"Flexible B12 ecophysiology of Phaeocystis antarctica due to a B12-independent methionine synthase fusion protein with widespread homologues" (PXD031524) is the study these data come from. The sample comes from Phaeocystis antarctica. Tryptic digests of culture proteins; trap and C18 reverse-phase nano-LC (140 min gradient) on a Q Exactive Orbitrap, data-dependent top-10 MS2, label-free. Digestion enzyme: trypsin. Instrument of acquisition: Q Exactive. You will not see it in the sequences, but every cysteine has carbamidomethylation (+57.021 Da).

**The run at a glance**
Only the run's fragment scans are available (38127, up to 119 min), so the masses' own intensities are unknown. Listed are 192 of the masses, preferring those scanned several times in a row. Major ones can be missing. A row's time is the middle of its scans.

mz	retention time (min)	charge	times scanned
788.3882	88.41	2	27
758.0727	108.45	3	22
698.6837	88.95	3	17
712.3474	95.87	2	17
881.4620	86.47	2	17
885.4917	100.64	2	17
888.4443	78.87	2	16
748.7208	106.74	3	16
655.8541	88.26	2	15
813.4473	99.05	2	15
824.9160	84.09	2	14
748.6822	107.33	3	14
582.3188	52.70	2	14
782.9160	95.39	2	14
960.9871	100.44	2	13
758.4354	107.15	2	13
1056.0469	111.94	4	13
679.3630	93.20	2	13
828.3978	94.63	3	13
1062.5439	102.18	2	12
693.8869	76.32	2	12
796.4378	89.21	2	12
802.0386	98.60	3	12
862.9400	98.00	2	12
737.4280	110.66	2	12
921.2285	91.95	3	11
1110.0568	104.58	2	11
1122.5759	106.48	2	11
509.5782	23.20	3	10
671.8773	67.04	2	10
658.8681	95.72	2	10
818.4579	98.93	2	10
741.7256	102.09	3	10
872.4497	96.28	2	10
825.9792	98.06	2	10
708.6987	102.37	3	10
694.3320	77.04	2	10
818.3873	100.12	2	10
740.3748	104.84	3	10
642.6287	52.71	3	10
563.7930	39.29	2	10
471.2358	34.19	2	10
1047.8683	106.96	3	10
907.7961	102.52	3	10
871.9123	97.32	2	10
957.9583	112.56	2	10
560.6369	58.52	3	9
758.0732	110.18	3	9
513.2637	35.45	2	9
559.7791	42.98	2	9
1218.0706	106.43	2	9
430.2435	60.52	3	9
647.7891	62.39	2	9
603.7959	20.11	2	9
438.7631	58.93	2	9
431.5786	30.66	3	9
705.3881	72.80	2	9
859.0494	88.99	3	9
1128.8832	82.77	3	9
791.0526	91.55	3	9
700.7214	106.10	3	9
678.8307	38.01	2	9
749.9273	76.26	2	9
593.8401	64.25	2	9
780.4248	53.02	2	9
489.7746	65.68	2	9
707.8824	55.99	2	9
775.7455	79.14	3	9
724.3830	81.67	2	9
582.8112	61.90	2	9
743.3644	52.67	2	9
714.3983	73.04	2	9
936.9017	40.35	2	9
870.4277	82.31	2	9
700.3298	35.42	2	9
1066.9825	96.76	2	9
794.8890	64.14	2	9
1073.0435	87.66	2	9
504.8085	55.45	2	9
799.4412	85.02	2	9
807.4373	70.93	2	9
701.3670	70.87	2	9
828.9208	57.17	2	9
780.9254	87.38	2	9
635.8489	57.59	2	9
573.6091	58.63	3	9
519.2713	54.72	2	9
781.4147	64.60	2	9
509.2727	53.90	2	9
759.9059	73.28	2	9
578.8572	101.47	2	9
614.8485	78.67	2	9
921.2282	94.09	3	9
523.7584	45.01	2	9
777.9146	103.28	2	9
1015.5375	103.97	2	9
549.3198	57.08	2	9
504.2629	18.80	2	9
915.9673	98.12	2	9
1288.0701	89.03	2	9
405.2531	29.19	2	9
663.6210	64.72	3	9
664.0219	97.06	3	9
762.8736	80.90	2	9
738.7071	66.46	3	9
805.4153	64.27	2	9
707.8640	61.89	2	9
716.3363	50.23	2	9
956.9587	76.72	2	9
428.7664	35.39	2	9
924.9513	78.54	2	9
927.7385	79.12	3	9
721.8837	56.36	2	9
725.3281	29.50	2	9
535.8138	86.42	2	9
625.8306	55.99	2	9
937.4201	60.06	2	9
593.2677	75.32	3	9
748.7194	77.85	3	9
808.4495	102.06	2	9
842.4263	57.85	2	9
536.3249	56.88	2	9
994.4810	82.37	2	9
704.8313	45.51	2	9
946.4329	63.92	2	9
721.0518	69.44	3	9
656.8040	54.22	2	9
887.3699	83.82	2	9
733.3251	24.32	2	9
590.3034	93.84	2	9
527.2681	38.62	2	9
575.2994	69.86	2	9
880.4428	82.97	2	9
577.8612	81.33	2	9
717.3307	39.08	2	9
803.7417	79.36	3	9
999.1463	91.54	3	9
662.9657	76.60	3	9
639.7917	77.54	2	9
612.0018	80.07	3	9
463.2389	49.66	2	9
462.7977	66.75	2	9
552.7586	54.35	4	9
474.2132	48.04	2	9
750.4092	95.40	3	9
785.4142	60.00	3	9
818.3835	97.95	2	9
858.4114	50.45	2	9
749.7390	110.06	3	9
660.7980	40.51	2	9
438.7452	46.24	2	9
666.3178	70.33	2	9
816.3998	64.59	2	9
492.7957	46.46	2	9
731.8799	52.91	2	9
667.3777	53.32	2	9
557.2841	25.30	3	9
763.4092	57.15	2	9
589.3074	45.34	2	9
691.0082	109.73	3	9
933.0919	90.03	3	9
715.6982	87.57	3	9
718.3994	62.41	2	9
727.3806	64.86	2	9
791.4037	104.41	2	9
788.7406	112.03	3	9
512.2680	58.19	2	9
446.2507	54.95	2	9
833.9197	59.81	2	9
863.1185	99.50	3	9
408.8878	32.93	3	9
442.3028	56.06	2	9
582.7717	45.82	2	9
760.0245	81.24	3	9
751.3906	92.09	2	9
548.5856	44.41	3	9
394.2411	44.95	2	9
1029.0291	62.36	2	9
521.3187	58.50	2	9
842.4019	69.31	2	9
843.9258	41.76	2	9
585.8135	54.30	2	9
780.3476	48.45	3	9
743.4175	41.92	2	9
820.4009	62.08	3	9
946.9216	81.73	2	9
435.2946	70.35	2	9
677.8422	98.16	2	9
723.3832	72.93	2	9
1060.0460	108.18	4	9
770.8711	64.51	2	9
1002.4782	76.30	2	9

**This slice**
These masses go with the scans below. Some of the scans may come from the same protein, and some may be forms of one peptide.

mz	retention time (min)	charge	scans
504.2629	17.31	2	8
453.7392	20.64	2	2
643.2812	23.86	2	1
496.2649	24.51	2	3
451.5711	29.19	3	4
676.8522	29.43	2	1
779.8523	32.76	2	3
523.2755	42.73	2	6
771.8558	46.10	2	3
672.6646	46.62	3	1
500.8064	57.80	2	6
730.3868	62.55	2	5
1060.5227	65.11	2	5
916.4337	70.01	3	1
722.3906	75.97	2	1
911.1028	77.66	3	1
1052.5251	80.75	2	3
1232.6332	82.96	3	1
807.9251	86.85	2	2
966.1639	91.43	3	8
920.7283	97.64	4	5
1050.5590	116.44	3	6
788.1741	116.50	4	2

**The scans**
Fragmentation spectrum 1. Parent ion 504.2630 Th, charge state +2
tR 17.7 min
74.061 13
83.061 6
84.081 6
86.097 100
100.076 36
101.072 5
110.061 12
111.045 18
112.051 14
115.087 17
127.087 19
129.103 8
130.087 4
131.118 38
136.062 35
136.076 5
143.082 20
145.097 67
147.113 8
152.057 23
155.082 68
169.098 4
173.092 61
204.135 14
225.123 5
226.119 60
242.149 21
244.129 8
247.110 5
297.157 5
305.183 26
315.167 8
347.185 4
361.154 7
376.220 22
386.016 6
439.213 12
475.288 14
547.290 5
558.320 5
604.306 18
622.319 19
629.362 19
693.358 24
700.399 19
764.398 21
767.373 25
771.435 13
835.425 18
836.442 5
What each peak is: y1 147.113, y2 204.135, y3 305.183, y4 376.220, y5 475.288, y6 622.319, y7 693.358, y7^2 347.185, y8 764.398, b2 173.092, b3 244.129, b4 315.167, y1-H2O 129.103, y1-NH3 130.087, y7-CH4SO 629.362, y8-CH4SO 700.399, y9-CH4SO 771.435, b2-H2O 155.082, b3-H2O 226.119, b4-H2O 297.157, a2 145.097, internal AA-CO 115.087, internal AA 143.082, internal M[Oxidation]V 247.110, internal AAAM[Oxidation] 361.154, immonium T 74.061, immonium K-NH3 84.081
Rank 1: ATAAAM[Oxidation]VATGK
Certainty: confident

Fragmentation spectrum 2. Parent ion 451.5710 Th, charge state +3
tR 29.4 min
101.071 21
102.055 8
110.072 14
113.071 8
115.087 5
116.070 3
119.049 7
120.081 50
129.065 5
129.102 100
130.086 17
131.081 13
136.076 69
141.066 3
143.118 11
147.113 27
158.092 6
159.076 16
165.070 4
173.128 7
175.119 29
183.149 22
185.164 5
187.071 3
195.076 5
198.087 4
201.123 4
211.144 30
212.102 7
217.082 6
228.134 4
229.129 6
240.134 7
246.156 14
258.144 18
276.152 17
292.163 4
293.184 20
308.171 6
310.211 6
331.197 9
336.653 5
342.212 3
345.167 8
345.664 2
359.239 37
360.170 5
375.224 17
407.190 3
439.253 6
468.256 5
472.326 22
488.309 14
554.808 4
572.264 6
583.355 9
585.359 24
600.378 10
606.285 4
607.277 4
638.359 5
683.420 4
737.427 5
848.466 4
What each peak is: y1 175.119, y2 246.156, y3 359.239, y4 472.326, y5 600.378, b2 292.163, b3 407.190, b5 606.285, y1-NH3 158.092, y2-NH3 229.129, y3-NH3 342.212, y5-NH3 583.355, y6-CH4SO 683.420, immonium Q 101.071, immonium Y 136.076
Rank 1: YKDAQM[Oxidation]QLLAR
Certainty: confident

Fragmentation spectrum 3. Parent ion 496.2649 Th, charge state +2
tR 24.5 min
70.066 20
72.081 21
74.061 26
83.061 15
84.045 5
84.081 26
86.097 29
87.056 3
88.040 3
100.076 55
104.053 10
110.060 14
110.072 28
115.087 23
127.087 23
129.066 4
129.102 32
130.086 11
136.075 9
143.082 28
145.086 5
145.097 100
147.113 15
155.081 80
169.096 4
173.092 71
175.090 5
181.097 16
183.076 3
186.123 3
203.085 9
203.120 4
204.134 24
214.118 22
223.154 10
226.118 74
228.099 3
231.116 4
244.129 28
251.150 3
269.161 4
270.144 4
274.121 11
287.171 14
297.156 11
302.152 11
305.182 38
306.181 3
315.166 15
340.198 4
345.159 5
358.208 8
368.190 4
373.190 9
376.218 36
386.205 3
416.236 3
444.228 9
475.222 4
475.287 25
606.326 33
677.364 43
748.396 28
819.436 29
Compared with scan 1, the neutral mass is about 16.00 Da lighter. The peaks in common include that scan's b2, b3, b4, y1, y2, y3, y4 and y5. Moved by the same mass: scan 1's y6 to 606.326, y7 to 677.364, y8 to 748.396.
What each peak is: y1 147.113, y2 204.134, y3 305.182, y4 376.218, y5 475.287, y6 606.326, y7 677.364, y8 748.396, y9 819.436, b2 173.092, b3 244.129, b4 315.166, b5 386.205, y1-H2O 129.102, y1-NH3 130.086, y2-H2O 186.123, y3-H2O 287.171, y4-H2O 358.208, b2-H2O 155.081, b3-H2O 226.118, b4-H2O 297.156, b5-H2O 368.190, a2 145.097, internal AA-CO 115.087, internal AA 143.082, internal AM-CO 175.090, internal AM 203.085, internal MV-CO 203.120, internal AAA 214.118, internal MV 231.116, internal AAM 274.121, internal AMV 302.152, internal AAAM 345.159, internal AAMV 373.190, immonium V 72.081, immonium T 74.061, immonium K-NH3 84.081, immonium M 104.053
Rank 1: ATAAAMVATGK
Certainty: confident

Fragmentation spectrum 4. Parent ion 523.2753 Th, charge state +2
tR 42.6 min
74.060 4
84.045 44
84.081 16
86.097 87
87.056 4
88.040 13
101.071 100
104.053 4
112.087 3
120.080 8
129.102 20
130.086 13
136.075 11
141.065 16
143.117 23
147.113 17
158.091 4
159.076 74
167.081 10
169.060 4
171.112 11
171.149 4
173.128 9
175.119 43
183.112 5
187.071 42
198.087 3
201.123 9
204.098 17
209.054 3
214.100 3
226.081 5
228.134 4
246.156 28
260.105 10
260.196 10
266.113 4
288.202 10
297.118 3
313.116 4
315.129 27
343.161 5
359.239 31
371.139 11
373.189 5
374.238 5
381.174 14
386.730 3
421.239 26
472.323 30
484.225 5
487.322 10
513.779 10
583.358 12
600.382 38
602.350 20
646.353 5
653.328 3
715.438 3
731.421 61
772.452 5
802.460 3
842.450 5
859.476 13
Against scan 2, the neutral mass is about 307.16 Da lighter. The peaks in common include scan 2's y1, y2, y3, y4 and y5.
What each peak is: y1 175.119, y2 246.156, y3 359.239, y4 472.323, y5 600.382, y6 731.421, y7 859.476, b2 187.071, b3 315.129, y1-NH3 158.091, y5-NH3 583.358, y7-NH3 842.450, b2-H2O 169.060, b3-H2O 297.118, a1 88.040, a2 159.076, internal QM 260.105, internal MQL 373.189, immonium Q-NH3 84.045, immonium L/I 86.097, immonium Q 101.071, immonium M 104.053, immonium R-NH3 112.087
Rank 1: DAQMQLLAR
Certainty: confident

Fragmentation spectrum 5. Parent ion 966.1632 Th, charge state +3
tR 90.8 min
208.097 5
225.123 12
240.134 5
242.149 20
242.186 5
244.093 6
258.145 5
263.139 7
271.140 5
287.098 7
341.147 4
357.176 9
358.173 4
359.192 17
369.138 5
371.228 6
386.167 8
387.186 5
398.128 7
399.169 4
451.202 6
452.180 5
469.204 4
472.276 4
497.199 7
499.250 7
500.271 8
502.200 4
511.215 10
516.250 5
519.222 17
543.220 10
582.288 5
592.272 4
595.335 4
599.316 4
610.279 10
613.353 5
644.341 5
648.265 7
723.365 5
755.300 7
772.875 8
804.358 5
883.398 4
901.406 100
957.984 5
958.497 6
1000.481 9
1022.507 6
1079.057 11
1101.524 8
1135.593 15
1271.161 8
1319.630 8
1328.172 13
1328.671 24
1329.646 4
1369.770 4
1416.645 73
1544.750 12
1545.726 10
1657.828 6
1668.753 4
What each peak is: y3 359.192, y4 519.222, y5 648.265, y7 804.358, y8 901.406, y8^2 451.202, y9 1000.481, y10 1101.524, y13 1416.645, y14 1544.750, y14^2 772.875, y15 1657.828, y18^2 957.984, y19^2 1022.507, y20^2 1079.057, y21^2 1135.593, y25^2 1328.172, b2 242.149, b3 357.176, y4-NH3 502.200, y8-H2O 883.398, b2-NH3 225.123, b5-NH3 511.215, b6-NH3 610.279, b7-NH3 723.365, internal GSL-H2O 240.134, internal LK 242.186, internal QD 244.093, internal GSL 258.145, internal NGV 271.140, internal DNG 287.098, internal GSLL 371.228, internal DNGV 386.167, internal LEGS 387.186, internal PSMTV 516.250, internal PGVEC 543.220, y25^2 M+1 1328.671
Rank 1: LQDNGVLLEGSLLKPSMTVPGVECPDK
Certainty: confident

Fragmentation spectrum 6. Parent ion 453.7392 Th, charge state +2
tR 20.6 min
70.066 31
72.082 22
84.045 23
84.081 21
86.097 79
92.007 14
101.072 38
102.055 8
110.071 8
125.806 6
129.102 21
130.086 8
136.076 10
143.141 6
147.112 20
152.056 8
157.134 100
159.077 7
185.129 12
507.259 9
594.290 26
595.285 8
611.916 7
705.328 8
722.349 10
What each peak is: y1 147.112, y4 507.259, y5 594.290, y6 722.349, b2 185.129, y1-H2O 129.102, y1-NH3 130.086, y6-NH3 705.328, a2 157.134, immonium Q-NH3 84.045, immonium K-NH3 84.081, immonium L/I 86.097, immonium Q 101.072
Rank 1: ALQSSCIK
Certainty: confident

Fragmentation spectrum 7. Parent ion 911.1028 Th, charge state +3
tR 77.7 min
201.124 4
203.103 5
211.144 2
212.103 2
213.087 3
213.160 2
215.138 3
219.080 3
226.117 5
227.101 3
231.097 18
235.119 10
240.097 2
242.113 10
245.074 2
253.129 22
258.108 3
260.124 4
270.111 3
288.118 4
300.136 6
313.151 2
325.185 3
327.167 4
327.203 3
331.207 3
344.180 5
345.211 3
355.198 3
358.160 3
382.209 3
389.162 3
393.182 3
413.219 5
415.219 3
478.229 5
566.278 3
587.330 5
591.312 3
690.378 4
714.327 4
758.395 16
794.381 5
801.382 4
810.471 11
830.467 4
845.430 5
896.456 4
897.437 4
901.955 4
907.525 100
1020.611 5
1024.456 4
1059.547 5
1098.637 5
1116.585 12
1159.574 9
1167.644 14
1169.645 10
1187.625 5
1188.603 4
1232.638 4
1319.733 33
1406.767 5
What each peak is: y5 587.330, y7 758.395, y8 845.430, y10 1059.547, y11 1116.585, y12 1187.625, a2 215.138
Rank 1: EIMEHVAPAGSMYQAGTLSGNPLAMR
Certainty: tentative

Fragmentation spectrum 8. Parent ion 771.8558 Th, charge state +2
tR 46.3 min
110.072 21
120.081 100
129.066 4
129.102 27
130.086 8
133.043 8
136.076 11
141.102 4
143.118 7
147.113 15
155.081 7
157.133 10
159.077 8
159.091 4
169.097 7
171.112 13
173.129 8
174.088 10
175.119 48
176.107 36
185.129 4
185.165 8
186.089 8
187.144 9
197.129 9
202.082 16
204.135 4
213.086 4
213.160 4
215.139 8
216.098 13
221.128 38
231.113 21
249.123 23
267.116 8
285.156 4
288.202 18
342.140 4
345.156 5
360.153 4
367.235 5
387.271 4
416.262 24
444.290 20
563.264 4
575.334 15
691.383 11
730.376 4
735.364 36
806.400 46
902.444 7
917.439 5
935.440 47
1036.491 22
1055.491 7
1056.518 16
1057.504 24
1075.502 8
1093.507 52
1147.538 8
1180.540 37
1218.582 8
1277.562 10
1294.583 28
What each peak is: y1 175.119, y2 288.202, y3 387.271, y4 444.290, y5 575.334, y6 735.364, y7 806.400, y8 935.440, y9 1036.491, y10 1093.507, y11 1180.540, y12 1294.583, b2 249.123, y8-H2O 917.439, y10-H2O 1075.502, y12-NH3 1277.562, b2-H2O 231.113, b3-H2O 345.156, a2 221.128, internal GT 159.077, internal NS-CO 174.088, internal VL-CO 185.165, internal NS 202.082, internal VL 213.160, internal TN 216.098, internal TNSG 360.153, immonium F 120.081, immonium C(cam) 133.043
Rank 1: FTNSGTEACMGVLR
Certainty: confident

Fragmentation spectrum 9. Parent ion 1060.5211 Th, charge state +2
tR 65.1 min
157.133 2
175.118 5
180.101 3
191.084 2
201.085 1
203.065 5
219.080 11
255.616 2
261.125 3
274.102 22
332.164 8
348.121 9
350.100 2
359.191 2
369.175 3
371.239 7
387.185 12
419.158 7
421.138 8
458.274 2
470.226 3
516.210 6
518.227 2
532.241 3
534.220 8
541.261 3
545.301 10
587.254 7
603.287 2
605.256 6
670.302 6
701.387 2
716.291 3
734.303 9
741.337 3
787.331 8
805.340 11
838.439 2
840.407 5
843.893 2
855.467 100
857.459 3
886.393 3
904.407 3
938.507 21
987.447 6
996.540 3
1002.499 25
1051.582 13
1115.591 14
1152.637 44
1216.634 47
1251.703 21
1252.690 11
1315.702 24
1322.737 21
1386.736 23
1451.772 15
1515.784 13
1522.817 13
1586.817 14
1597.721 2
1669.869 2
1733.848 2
What each peak is: y1 175.118, y3 371.239, y4 458.274, y5 545.301, y7 701.387, y9 855.467, y10 1002.499, y11 1115.591, y12 1216.634, y13 1315.702, y14 1386.736, y15 1515.784, y16 1586.817, y17 1733.848, b2 203.065, b3 274.102, b4 387.185, b5 534.220, b6 605.256, b7 734.303, b8 805.340, b9 904.407, y9-NH3 838.439, y10-CH4SO 938.507, y11-CH4SO 1051.582, y12-CH4SO 1152.637, y13-CH4SO 1251.703, y14-CH4SO 1322.737, y15-CH4SO 1451.772, y16-CH4SO 1522.817, b4-H2O 369.175, b5-CH4SO 470.226, b5-H2O 516.210, b6-CH4SO 541.261, b6-H2O 587.254, b7-CH4SO 670.302, b7-H2O 716.291, b8-CH4SO 741.337, b8-H2O 787.331, b9-CH4SO 840.407, b9-H2O 886.393, b10-H2O 987.447, a4 359.191, internal M[Oxidation]A-CO 191.084, internal AE 201.085, internal M[Oxidation]A 219.080, internal LM[Oxidation] 261.125, internal ALM[Oxidation] 332.164, internal M[Oxidation]AE 348.121, internal M[Oxidation]AEA 419.158
Rank 1: SDALM[Oxidation]AEAVTLM[Oxidation]PGGVSSPVR
Certainty: confident

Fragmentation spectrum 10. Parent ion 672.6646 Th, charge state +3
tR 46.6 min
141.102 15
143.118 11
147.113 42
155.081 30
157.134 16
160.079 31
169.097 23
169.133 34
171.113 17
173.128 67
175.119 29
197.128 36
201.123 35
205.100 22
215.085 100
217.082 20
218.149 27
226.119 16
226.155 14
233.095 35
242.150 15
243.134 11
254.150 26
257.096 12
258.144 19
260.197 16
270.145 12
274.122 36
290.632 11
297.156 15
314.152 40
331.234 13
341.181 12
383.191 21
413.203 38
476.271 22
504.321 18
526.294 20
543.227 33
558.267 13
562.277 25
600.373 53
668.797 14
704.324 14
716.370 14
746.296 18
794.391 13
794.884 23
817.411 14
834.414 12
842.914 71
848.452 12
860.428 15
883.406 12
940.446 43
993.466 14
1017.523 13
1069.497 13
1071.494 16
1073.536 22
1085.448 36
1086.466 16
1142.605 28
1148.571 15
What each peak is: y1 147.113, y2 218.149, y3 331.234, y6 600.373, y11 1142.605, y15^2 794.391, y16^2 842.914, y16^3 562.277, b2 233.095, b10 1086.466, y2-NH3 201.123, b2-H2O 215.085, b3-H2O 314.152, a2 205.100, internal VPG 254.150, internal PAT 270.145, internal PDK 341.181, internal PGVE 383.191, internal PGVEC 543.227
Rank 1: MTVPGVECPDKSDPATIAK
Certainty: confident

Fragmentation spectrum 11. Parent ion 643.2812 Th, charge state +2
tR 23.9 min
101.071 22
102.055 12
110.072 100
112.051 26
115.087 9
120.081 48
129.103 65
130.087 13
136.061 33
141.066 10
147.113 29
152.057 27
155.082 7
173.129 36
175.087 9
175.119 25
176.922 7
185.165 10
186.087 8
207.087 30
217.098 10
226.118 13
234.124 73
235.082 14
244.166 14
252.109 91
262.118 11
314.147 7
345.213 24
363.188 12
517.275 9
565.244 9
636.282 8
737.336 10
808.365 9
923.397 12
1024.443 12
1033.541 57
What each peak is: y1 147.113, y3 363.188, y5 565.244, y6 636.282, y7 737.336, y8 808.365, y9 923.397, y10 1024.443, b2 262.118, y1-H2O 129.103, y1-NH3 130.087, a2 234.124, immonium F 120.081
Rank 1: NFTDATASDTDK
Certainty: confident

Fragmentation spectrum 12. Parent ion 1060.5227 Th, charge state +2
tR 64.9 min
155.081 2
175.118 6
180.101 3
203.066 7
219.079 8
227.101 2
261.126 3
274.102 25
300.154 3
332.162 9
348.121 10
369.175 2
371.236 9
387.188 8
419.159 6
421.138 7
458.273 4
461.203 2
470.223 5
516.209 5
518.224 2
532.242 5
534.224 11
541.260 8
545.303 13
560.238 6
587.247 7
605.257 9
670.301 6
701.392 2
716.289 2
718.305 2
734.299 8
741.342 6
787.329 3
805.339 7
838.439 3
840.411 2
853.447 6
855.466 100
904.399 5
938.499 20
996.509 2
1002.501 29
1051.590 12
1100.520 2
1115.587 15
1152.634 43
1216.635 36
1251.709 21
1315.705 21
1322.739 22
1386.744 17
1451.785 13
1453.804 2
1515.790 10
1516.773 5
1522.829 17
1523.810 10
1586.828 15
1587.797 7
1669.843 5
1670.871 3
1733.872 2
Same precursor as scan 9 and at about the same time. Shared peaks include scan 9's y10, y11, y12, y13, y14, y15, y16 and y17.
What each peak is: y1 175.118, y3 371.236, y4 458.273, y5 545.303, y7 701.392, y9 855.466, y10 1002.501, y11 1115.587, y12 1216.635, y13 1315.705, y14 1386.744, y15 1515.790, y16 1586.828, y17 1733.872, b2 203.066, b3 274.102, b4 387.188, b5 534.224, b6 605.257, b7 734.299, b8 805.339, b9 904.399, y9-NH3 838.439, y10-CH4SO 938.499, y11-CH4SO 1051.590, y12-CH4SO 1152.634, y13-CH4SO 1251.709, y14-CH4SO 1322.739, y15-CH4SO 1451.785, y16-CH4SO 1522.829, b4-H2O 369.175, b5-CH4SO 470.223, b5-H2O 516.209, b6-CH4SO 541.260, b6-H2O 587.247, b7-CH4SO 670.301, b7-H2O 716.289, b8-CH4SO 741.342, b8-H2O 787.329, b9-CH4SO 840.411, b11-H2O 1100.520, internal PG 155.081, internal M[Oxidation]A 219.079, internal LM[Oxidation] 261.126, internal DAL 300.154, internal ALM[Oxidation] 332.162, internal M[Oxidation]AE 348.121, internal M[Oxidation]AEA 419.159, internal LM[Oxidation]AE 461.203
Rank 1: SDALM[Oxidation]AEAVTLM[Oxidation]PGGVSSPVR
Certainty: confident

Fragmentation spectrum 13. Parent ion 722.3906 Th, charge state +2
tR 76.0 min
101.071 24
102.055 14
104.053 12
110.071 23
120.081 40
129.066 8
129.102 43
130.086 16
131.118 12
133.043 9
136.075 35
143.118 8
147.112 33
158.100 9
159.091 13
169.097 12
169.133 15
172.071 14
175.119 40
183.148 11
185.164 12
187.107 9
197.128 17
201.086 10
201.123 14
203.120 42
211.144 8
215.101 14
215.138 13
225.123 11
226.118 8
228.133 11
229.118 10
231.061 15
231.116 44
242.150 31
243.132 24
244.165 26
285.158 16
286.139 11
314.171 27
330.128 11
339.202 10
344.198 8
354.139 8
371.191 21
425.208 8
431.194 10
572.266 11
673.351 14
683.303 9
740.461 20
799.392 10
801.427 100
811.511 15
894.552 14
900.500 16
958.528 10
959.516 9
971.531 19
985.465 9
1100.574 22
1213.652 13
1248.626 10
What each peak is: y1 175.119, y7 801.427, y8 900.500, y9 971.531, y10 1100.574, y11 1213.652, b2 231.116, b3 344.198, a2 203.120, internal IEA 314.171, internal AVPA 339.202, internal AVEM 431.194, immonium E 102.055, immonium M 104.053
Rank 1: MVIEAVPAVEMVR
Certainty: confident

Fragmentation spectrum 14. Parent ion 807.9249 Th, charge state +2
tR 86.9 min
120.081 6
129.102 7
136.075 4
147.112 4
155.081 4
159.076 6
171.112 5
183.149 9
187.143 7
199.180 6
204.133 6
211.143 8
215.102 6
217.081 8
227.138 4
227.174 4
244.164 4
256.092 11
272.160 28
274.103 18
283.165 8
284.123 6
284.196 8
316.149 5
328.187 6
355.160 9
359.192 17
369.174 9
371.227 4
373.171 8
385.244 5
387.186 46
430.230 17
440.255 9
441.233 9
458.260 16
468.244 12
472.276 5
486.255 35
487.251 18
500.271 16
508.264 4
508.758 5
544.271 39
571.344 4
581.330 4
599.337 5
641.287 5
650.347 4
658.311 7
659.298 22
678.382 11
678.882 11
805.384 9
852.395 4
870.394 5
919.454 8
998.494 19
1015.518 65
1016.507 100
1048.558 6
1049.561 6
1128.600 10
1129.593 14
What each peak is: y1 147.112, y4 430.230, y5 487.251, y6 544.271, y7 659.298, y9 919.454, y10 1016.507, y10^2 508.758, y11 1129.593, y13^2 650.347, b2 215.102, b3 316.149, b4 373.171, b5 486.255, b6 599.337, b11 1128.600, y1-H2O 129.102, y7-H2O 641.287, y10-H2O 998.494, b4-H2O 355.160, b5-H2O 468.244, b6-H2O 581.330, b7-H2O 678.382, a5 458.260, a6 571.344, internal GP 155.081, internal TG 159.076, internal GL 171.112, internal IP-CO 183.149, internal LI-CO 199.180, internal IP 211.143, internal DT 217.081, internal LI 227.174, internal DTG-H2O 256.092, internal TGL 272.160, internal DTG 274.103, internal PGE 284.123, internal GLI 284.196, internal TGLI 385.244, internal DTGL 387.186, immonium F 120.081
Rank 1: VDTGLIPLFN[Deamidated]GGPGEK
Certainty: leaning

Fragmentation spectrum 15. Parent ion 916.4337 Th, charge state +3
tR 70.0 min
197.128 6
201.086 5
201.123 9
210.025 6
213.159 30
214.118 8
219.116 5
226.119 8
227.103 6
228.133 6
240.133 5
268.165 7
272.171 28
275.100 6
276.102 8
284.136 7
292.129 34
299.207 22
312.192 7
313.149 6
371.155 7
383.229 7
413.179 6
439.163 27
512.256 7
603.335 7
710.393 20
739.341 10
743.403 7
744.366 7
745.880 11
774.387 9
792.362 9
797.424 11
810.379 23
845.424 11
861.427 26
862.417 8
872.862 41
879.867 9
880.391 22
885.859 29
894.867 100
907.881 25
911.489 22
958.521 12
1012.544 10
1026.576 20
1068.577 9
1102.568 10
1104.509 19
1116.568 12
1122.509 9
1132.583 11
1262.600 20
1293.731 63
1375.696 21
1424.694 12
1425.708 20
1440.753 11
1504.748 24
What each peak is: y5 603.335, y7 774.387, y8 861.427, y11 1132.583, b6 739.341, b7 810.379, b11 1122.509, y7-CH4SO 710.393, y8-CH4SO 797.424, y11-CH4SO 1068.577, b7-H2O 792.362, b11-H2O 1104.509
Rank 1: EIMEHVAPAGSMYQAGTLSGNPLAM[Oxidation]R
Certainty: fairly confident

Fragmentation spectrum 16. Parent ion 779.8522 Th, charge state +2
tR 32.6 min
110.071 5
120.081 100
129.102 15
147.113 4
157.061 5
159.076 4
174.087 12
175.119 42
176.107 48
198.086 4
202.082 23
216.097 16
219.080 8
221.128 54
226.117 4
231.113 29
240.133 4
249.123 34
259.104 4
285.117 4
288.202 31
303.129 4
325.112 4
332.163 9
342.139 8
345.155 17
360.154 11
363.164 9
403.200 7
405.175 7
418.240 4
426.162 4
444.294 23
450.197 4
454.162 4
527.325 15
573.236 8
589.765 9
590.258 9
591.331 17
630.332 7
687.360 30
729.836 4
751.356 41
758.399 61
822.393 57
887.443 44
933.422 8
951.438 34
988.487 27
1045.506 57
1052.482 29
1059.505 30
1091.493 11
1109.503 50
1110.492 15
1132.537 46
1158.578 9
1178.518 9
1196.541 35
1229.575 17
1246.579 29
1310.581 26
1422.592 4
Against scan 8, this peptide measures about 15.99 Da heavier. Shared peaks include scan 8's b2, y1, y2 and y4. Moved by the same mass: scan 8's y5 to 591.331, y6 to 751.356, y7 to 822.393, y8 to 951.438, y9 to 1052.482.
What each peak is: y1 175.119, y2 288.202, y4 444.294, y5 591.331, y6 751.356, y7 822.393, y8 951.438, y9 1052.482, y10 1109.503, y11 1196.541, y12 1310.581, b2 249.123, b3 363.164, b4 450.197, y5-CH4SO 527.325, y6-CH4SO 687.360, y7-CH4SO 758.399, y8-CH4SO 887.443, y8-H2O 933.422, y9-CH4SO 988.487, y10-CH4SO 1045.506, y10-H2O 1091.493, y11-CH4SO 1132.537, y11-H2O 1178.518, y11-H2O^2 589.765, y12-CH4SO 1246.579, b2-H2O 231.113, b3-H2O 345.155, b6-H2O 590.258, a2 221.128, internal GT 159.076, internal NS-CO 174.087, internal TN-H2O 198.086, internal NS 202.082, internal TN 216.097, internal NSG 259.104, internal TNS-H2O 285.117, internal TNS 303.129, immonium F 120.081
Rank 1: FTNSGTEACM[Oxidation]GVLR
Certainty: confident

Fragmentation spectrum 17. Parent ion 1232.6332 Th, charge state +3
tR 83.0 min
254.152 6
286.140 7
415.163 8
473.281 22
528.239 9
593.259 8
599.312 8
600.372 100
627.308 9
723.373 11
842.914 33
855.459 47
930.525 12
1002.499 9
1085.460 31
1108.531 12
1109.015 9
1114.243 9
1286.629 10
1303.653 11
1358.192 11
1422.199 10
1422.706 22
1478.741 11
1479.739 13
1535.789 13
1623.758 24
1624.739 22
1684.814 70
What each peak is: y6 600.372, y9 930.525, y16 1684.814, y16^2 842.914, y21^2 1108.531, y27^2 1422.199, y28^2 1478.741, b5 528.239, b6 627.308, b7-NH3 723.373, a6 599.312, internal GVE 286.140, y27^2 M+1 1422.706
Rank 1: LQDNGVLLEGSLLKPSM[Oxidation]TVPGVECPDKSDPATIAK
Certainty: tentative

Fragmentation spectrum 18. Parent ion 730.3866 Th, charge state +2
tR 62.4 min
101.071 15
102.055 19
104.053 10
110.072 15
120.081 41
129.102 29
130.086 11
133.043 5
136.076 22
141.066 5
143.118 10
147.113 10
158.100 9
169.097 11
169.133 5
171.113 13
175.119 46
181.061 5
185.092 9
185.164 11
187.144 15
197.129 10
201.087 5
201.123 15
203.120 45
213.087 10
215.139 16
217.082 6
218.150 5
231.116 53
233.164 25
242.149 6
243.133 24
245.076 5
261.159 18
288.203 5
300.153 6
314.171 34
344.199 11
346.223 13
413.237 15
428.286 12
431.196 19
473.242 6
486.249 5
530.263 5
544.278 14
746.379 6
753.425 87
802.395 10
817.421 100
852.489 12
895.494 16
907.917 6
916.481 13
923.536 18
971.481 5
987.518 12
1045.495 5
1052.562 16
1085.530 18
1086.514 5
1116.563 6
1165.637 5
Relative to scan 13, this peptide measures about 15.99 Da heavier. The peaks in common include that scan's b2, b3 and y1. Shifted by that mass: scan 13's y7 to 817.421, y8 to 916.481, y9 to 987.518, y10 to 1116.563.
What each peak is: y1 175.119, y7 817.421, y8 916.481, y9 987.518, y10 1116.563, b2 231.116, b3 344.199, b4 473.242, b5 544.278, y7-CH4SO 753.425, y8-CH4SO 852.489, a2 203.120, internal EAV 300.153, internal IEA 314.171, internal VIEA 413.237, immonium E 102.055, immonium M 104.053
Rank 1: MVIEAVPAVEM[Oxidation]VR
Certainty: confident

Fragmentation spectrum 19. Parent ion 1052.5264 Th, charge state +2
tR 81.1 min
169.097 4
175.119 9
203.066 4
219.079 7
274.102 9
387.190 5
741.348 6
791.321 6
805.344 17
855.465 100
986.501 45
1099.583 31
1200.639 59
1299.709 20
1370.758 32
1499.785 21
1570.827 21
Relative to scan 9, the neutral mass is about 15.99 Da lighter. Recurring here: scan 9's b2, b3, b4, b8, y1 and y9. Shifted by that mass: scan 9's y10 to 986.501, y11 to 1099.583, y12 to 1200.639, y13 to 1299.709, y14 to 1370.758.
What each peak is: y1 175.119, y9 855.465, y10 986.501, y11 1099.583, y12 1200.639, y13 1299.709, y14 1370.758, y15 1499.785, y16 1570.827, b2 203.066, b3 274.102, b4 387.190, b8 805.344, internal M[Oxidation]A 219.079
Rank 1: SDALM[Oxidation]AEAVTLMPGGVSSPVR
Certainty: confident

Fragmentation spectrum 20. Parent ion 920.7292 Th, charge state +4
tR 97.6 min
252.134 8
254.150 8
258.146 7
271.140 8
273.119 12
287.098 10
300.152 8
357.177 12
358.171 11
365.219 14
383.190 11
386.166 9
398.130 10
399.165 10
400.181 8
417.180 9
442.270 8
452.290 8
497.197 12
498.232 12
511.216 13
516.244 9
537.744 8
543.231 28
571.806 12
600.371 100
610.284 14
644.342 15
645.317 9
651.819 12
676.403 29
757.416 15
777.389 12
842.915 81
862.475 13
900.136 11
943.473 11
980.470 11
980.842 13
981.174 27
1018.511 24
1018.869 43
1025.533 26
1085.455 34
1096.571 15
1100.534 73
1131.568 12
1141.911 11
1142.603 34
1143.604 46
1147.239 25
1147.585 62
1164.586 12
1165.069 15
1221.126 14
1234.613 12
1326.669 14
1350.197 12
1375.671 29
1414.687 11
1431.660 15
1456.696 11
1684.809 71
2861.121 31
Compared with scan 5, the neutral mass is about 783.42 Da heavier. The peaks in common include that scan's b3. Moved by the same mass, divided by the ion's charge: that scan's y3 to 1142.603 (y11 here), y8 to 1684.809 (y16 here), y8^2 to 842.915 (y16^2 here), y14^2 to 1164.586 (y22^2 here).
What each peak is: y6 600.371, y11 1142.603, y11^2 571.806, y12^2 651.819, y16 1684.809, y16^2 842.915, y21^2 1100.534, y22^2 1164.586, y23^2 1221.126, y26^3 900.136, y28^3 980.842, b3 357.177, b5-NH3 511.216, b6-NH3 610.284, internal VPG 254.150, internal GSL 258.146, internal NGV 271.140, internal DNG 287.098, internal PGVE 383.190, internal DNGV 386.166, internal PSMT 417.180, y28^3 M+1 981.174, y11 M+1 1143.604
Rank 1: LQDNGVLLEGSLLKPSMTVPGVECPDKSDPATIAK
Certainty: fairly confident

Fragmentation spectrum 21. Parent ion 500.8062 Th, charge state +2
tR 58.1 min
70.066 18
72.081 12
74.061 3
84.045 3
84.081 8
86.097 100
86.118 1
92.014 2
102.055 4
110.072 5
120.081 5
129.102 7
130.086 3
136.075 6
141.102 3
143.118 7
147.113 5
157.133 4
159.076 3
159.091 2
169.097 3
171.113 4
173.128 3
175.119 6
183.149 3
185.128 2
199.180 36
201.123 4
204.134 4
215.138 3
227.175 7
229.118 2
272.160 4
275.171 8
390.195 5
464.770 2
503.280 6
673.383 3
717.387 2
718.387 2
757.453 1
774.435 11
What each peak is: y1 147.113, y2 204.134, y3 275.171, y4 390.195, y5 503.280, y7 673.383, y8 774.435, b2 227.175, y1-H2O 129.102, y1-NH3 130.086, a2 199.180, internal GI-CO 143.118, internal TG 159.076, internal GI 171.113, internal LD-CO 201.123, internal IT 215.138, internal LD 229.118, internal ITG 272.160, immonium T 74.061, immonium K-NH3 84.081, immonium L/I 86.097
Rank 1: LITGILDAGK
Certainty: confident

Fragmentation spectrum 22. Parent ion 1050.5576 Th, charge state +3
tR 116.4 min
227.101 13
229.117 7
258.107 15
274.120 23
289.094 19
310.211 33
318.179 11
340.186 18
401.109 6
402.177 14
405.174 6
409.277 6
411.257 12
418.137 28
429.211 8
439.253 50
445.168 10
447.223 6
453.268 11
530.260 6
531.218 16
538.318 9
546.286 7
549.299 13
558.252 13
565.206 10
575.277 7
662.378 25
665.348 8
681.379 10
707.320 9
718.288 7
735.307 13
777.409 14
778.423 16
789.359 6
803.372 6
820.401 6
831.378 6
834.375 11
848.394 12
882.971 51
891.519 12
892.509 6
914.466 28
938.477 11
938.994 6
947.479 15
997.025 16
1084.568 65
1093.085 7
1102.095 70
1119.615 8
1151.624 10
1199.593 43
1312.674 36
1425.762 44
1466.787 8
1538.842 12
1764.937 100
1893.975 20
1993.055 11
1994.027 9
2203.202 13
What each peak is: y5 549.299, y6 662.378, y7 777.409, y8 914.466, y10 1084.568, y11 1199.593, y12 1312.674, y13 1425.762, y14 1538.842, y16 1764.937, y16^2 882.971, y17 1893.975, y18 1993.055, y18^2 997.025, y20 2203.202, y20^2 1102.095, y21^2 1151.624, b2 274.120, b3 402.177, b4 531.218, b6 735.307, b7 848.394, y17-H2O^2 938.477, y20-H2O^2 1093.085, b6-NH3 718.288, a7 820.401, internal EP 227.101, internal VE 229.117, internal QE 258.107, internal CQ 289.094, internal LVP 310.211, internal FGL 318.179, internal PEI 340.186, internal QEF 405.174, internal VPIV 409.277, internal CQE 418.137, internal PIVE 439.253, internal EFGL 447.223, internal PEIL 453.268, internal CQEF 565.206, internal PIVEPE 665.348, internal PEILID 681.379
Rank 1: ICQEFGLVPIVEPEILIDGIHDITTTAR
Certainty: confident

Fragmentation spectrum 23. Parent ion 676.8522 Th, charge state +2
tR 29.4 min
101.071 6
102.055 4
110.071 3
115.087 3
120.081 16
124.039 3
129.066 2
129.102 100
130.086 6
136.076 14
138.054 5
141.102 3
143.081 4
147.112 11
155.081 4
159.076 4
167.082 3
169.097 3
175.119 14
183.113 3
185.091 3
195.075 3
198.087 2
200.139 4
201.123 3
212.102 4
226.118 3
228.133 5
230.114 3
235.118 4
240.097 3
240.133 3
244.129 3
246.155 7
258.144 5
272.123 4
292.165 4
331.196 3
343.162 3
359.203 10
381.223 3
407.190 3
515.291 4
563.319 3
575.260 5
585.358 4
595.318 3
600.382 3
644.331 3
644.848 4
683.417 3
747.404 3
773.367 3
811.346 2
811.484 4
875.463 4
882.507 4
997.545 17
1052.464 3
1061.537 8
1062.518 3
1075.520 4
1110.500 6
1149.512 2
Same neutral mass as scan 2, in a different charge state and at about the same time. The peaks in common include scan 2's b2, b3, y1, y2 and y5.
What each peak is: y1 175.119, y2 246.155, y5 600.382, y9 1061.537, y10^2 595.318, b2 292.165, b3 407.190, y6-CH4SO 683.417, y8-CH4SO 882.507, y9-CH4SO 997.545, y10-CH4SO^2 563.319, precursor-CH4SO^2 644.848, immonium Q 101.071, immonium Y 136.076
Rank 1: YKDAQM[Oxidation]QLLAR
Certainty: confident

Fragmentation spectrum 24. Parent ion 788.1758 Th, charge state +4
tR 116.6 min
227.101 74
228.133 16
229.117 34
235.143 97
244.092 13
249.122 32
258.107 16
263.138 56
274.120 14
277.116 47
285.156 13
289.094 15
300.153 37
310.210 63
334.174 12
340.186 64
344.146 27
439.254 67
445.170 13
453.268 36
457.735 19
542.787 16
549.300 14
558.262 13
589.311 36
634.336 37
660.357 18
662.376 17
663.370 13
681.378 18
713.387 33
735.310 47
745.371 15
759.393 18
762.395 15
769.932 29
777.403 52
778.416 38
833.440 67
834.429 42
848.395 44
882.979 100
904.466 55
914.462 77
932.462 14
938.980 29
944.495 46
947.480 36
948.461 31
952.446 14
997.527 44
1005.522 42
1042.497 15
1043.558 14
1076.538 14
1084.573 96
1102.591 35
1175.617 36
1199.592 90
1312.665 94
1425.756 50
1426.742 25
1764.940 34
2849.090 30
Same neutral mass as scan 22, in a different charge state and at about the same time. The peaks in common include scan 22's y7, y8, y10, y11, y12, y13, y16 and y16^2.
What each peak is: y5 549.300, y6 662.376, y7 777.403, y8 914.462, y8^2 457.735, y10 1084.573, y10^2 542.787, y11 1199.592, y12 1312.665, y13 1425.756, y13^2 713.387, y14^2 769.932, y16 1764.940, y16^2 882.979, b2 274.120, b6 735.310, b7 848.395, b8 947.480, y7-H2O 759.393, y17-NH3^2 938.980, internal LVP 310.210, internal PEI 340.186, internal PIVE 439.254, internal PEIL 453.268, internal PEILID 681.378
Rank 1: ICQEFGLVPIVEPEILIDGIHDITTTAR
Certainty: fairly confident

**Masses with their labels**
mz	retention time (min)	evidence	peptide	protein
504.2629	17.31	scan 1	ATAAAM[Oxidation]VATGK	Fructose-bisphosphate aldolase (A0A7S0EZV7)
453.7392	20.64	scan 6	ALQSSCIK	Fructose-bisphosphate aldolase (A0A7S0EZV7)
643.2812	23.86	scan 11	NFTDATASDTDK	glutamate-1-semialdehyde 2,1-aminomutase (A0A7S0F5C6)
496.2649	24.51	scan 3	ATAAAMVATGK	Fructose-bisphosphate aldolase (A0A7S0EZV7)
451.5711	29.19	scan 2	YKDAQM[Oxidation]QLLAR	Fructose-bisphosphate aldolase (A0A7S0EZV7)
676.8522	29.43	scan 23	YKDAQM[Oxidation]QLLAR	Fructose-bisphosphate aldolase (A0A7S0EZV7)
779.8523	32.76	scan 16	FTNSGTEACM[Oxidation]GVLR	glutamate-1-semialdehyde 2,1-aminomutase (A0A7S0F5C6)
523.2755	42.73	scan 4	DAQMQLLAR	Fructose-bisphosphate aldolase (A0A7S0EZV7)
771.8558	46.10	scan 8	FTNSGTEACMGVLR	glutamate-1-semialdehyde 2,1-aminomutase (A0A7S0F5C6)
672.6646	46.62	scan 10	MTVPGVECPDKSDPATIAK	Fructose-bisphosphate aldolase (A0A7S0EZV7)
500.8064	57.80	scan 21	LITGILDAGK	glutamate-1-semialdehyde 2,1-aminomutase (A0A7S0F5C6)
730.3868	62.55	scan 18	MVIEAVPAVEM[Oxidation]VR	glutamate-1-semialdehyde 2,1-aminomutase (A0A7S0F5C6)
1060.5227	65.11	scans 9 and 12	SDALM[Oxidation]AEAVTLM[Oxidation]PGGVSSPVR	glutamate-1-semialdehyde 2,1-aminomutase (A0A7S0F5C6)
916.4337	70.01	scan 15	EIMEHVAPAGSMYQAGTLSGNPLAM[Oxidation]R	glutamate-1-semialdehyde 2,1-aminomutase (A0A7S0F5C6)
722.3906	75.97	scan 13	MVIEAVPAVEMVR	glutamate-1-semialdehyde 2,1-aminomutase (A0A7S0F5C6)
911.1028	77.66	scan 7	EIMEHVAPAGSMYQAGTLSGNPLAMR (uncertain)	glutamate-1-semialdehyde 2,1-aminomutase (A0A7S0F5C6), if the peptide is right
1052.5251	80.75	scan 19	SDALM[Oxidation]AEAVTLMPGGVSSPVR	glutamate-1-semialdehyde 2,1-aminomutase (A0A7S0F5C6)
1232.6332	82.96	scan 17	LQDNGVLLEGSLLKPSM[Oxidation]TVPGVECPDKSDPATIAK (uncertain)	Fructose-bisphosphate aldolase (A0A7S0EZV7), if the peptide is right
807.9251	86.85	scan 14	VDTGLIPLFN[Deamidated]GGPGEK (uncertain)	Fructose-bisphosphate aldolase (A0A7S0EZV7), if the peptide is right
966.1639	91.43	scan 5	LQDNGVLLEGSLLKPSMTVPGVECPDK	Fructose-bisphosphate aldolase (A0A7S0EZV7)
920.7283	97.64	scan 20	LQDNGVLLEGSLLKPSMTVPGVECPDKSDPATIAK	Fructose-bisphosphate aldolase (A0A7S0EZV7)
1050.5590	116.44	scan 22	ICQEFGLVPIVEPEILIDGIHDITTTAR	Fructose-bisphosphate aldolase (A0A7S0EZV7)
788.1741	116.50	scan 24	ICQEFGLVPIVEPEILIDGIHDITTTAR	Fructose-bisphosphate aldolase (A0A7S0EZV7)

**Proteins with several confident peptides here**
- Scans 1, 2, 3, 4, 5, 6, 10, 20, 22, 23 and 24: 8 peptides of Fructose-bisphosphate aldolase (PANT1444_LOCUS15377, A0A7S0EZV7). These scans cover residues 20-30, 181-208, 221-255, 309-316 and 325-335 of its 366 residues. Scans 14 and 17 may belong here too.
- Scans 8, 9, 11, 12, 13, 15, 16, 18, 19 and 21: 6 peptides of glutamate-1-semialdehyde 2,1-aminomutase (PANT1444_LOCUS16460, A0A7S0F5C6). These scans cover residues 51-71, 145-171, 328-353, 378-387 and 413-424 of its 472 residues. Scan 7 may belong here too.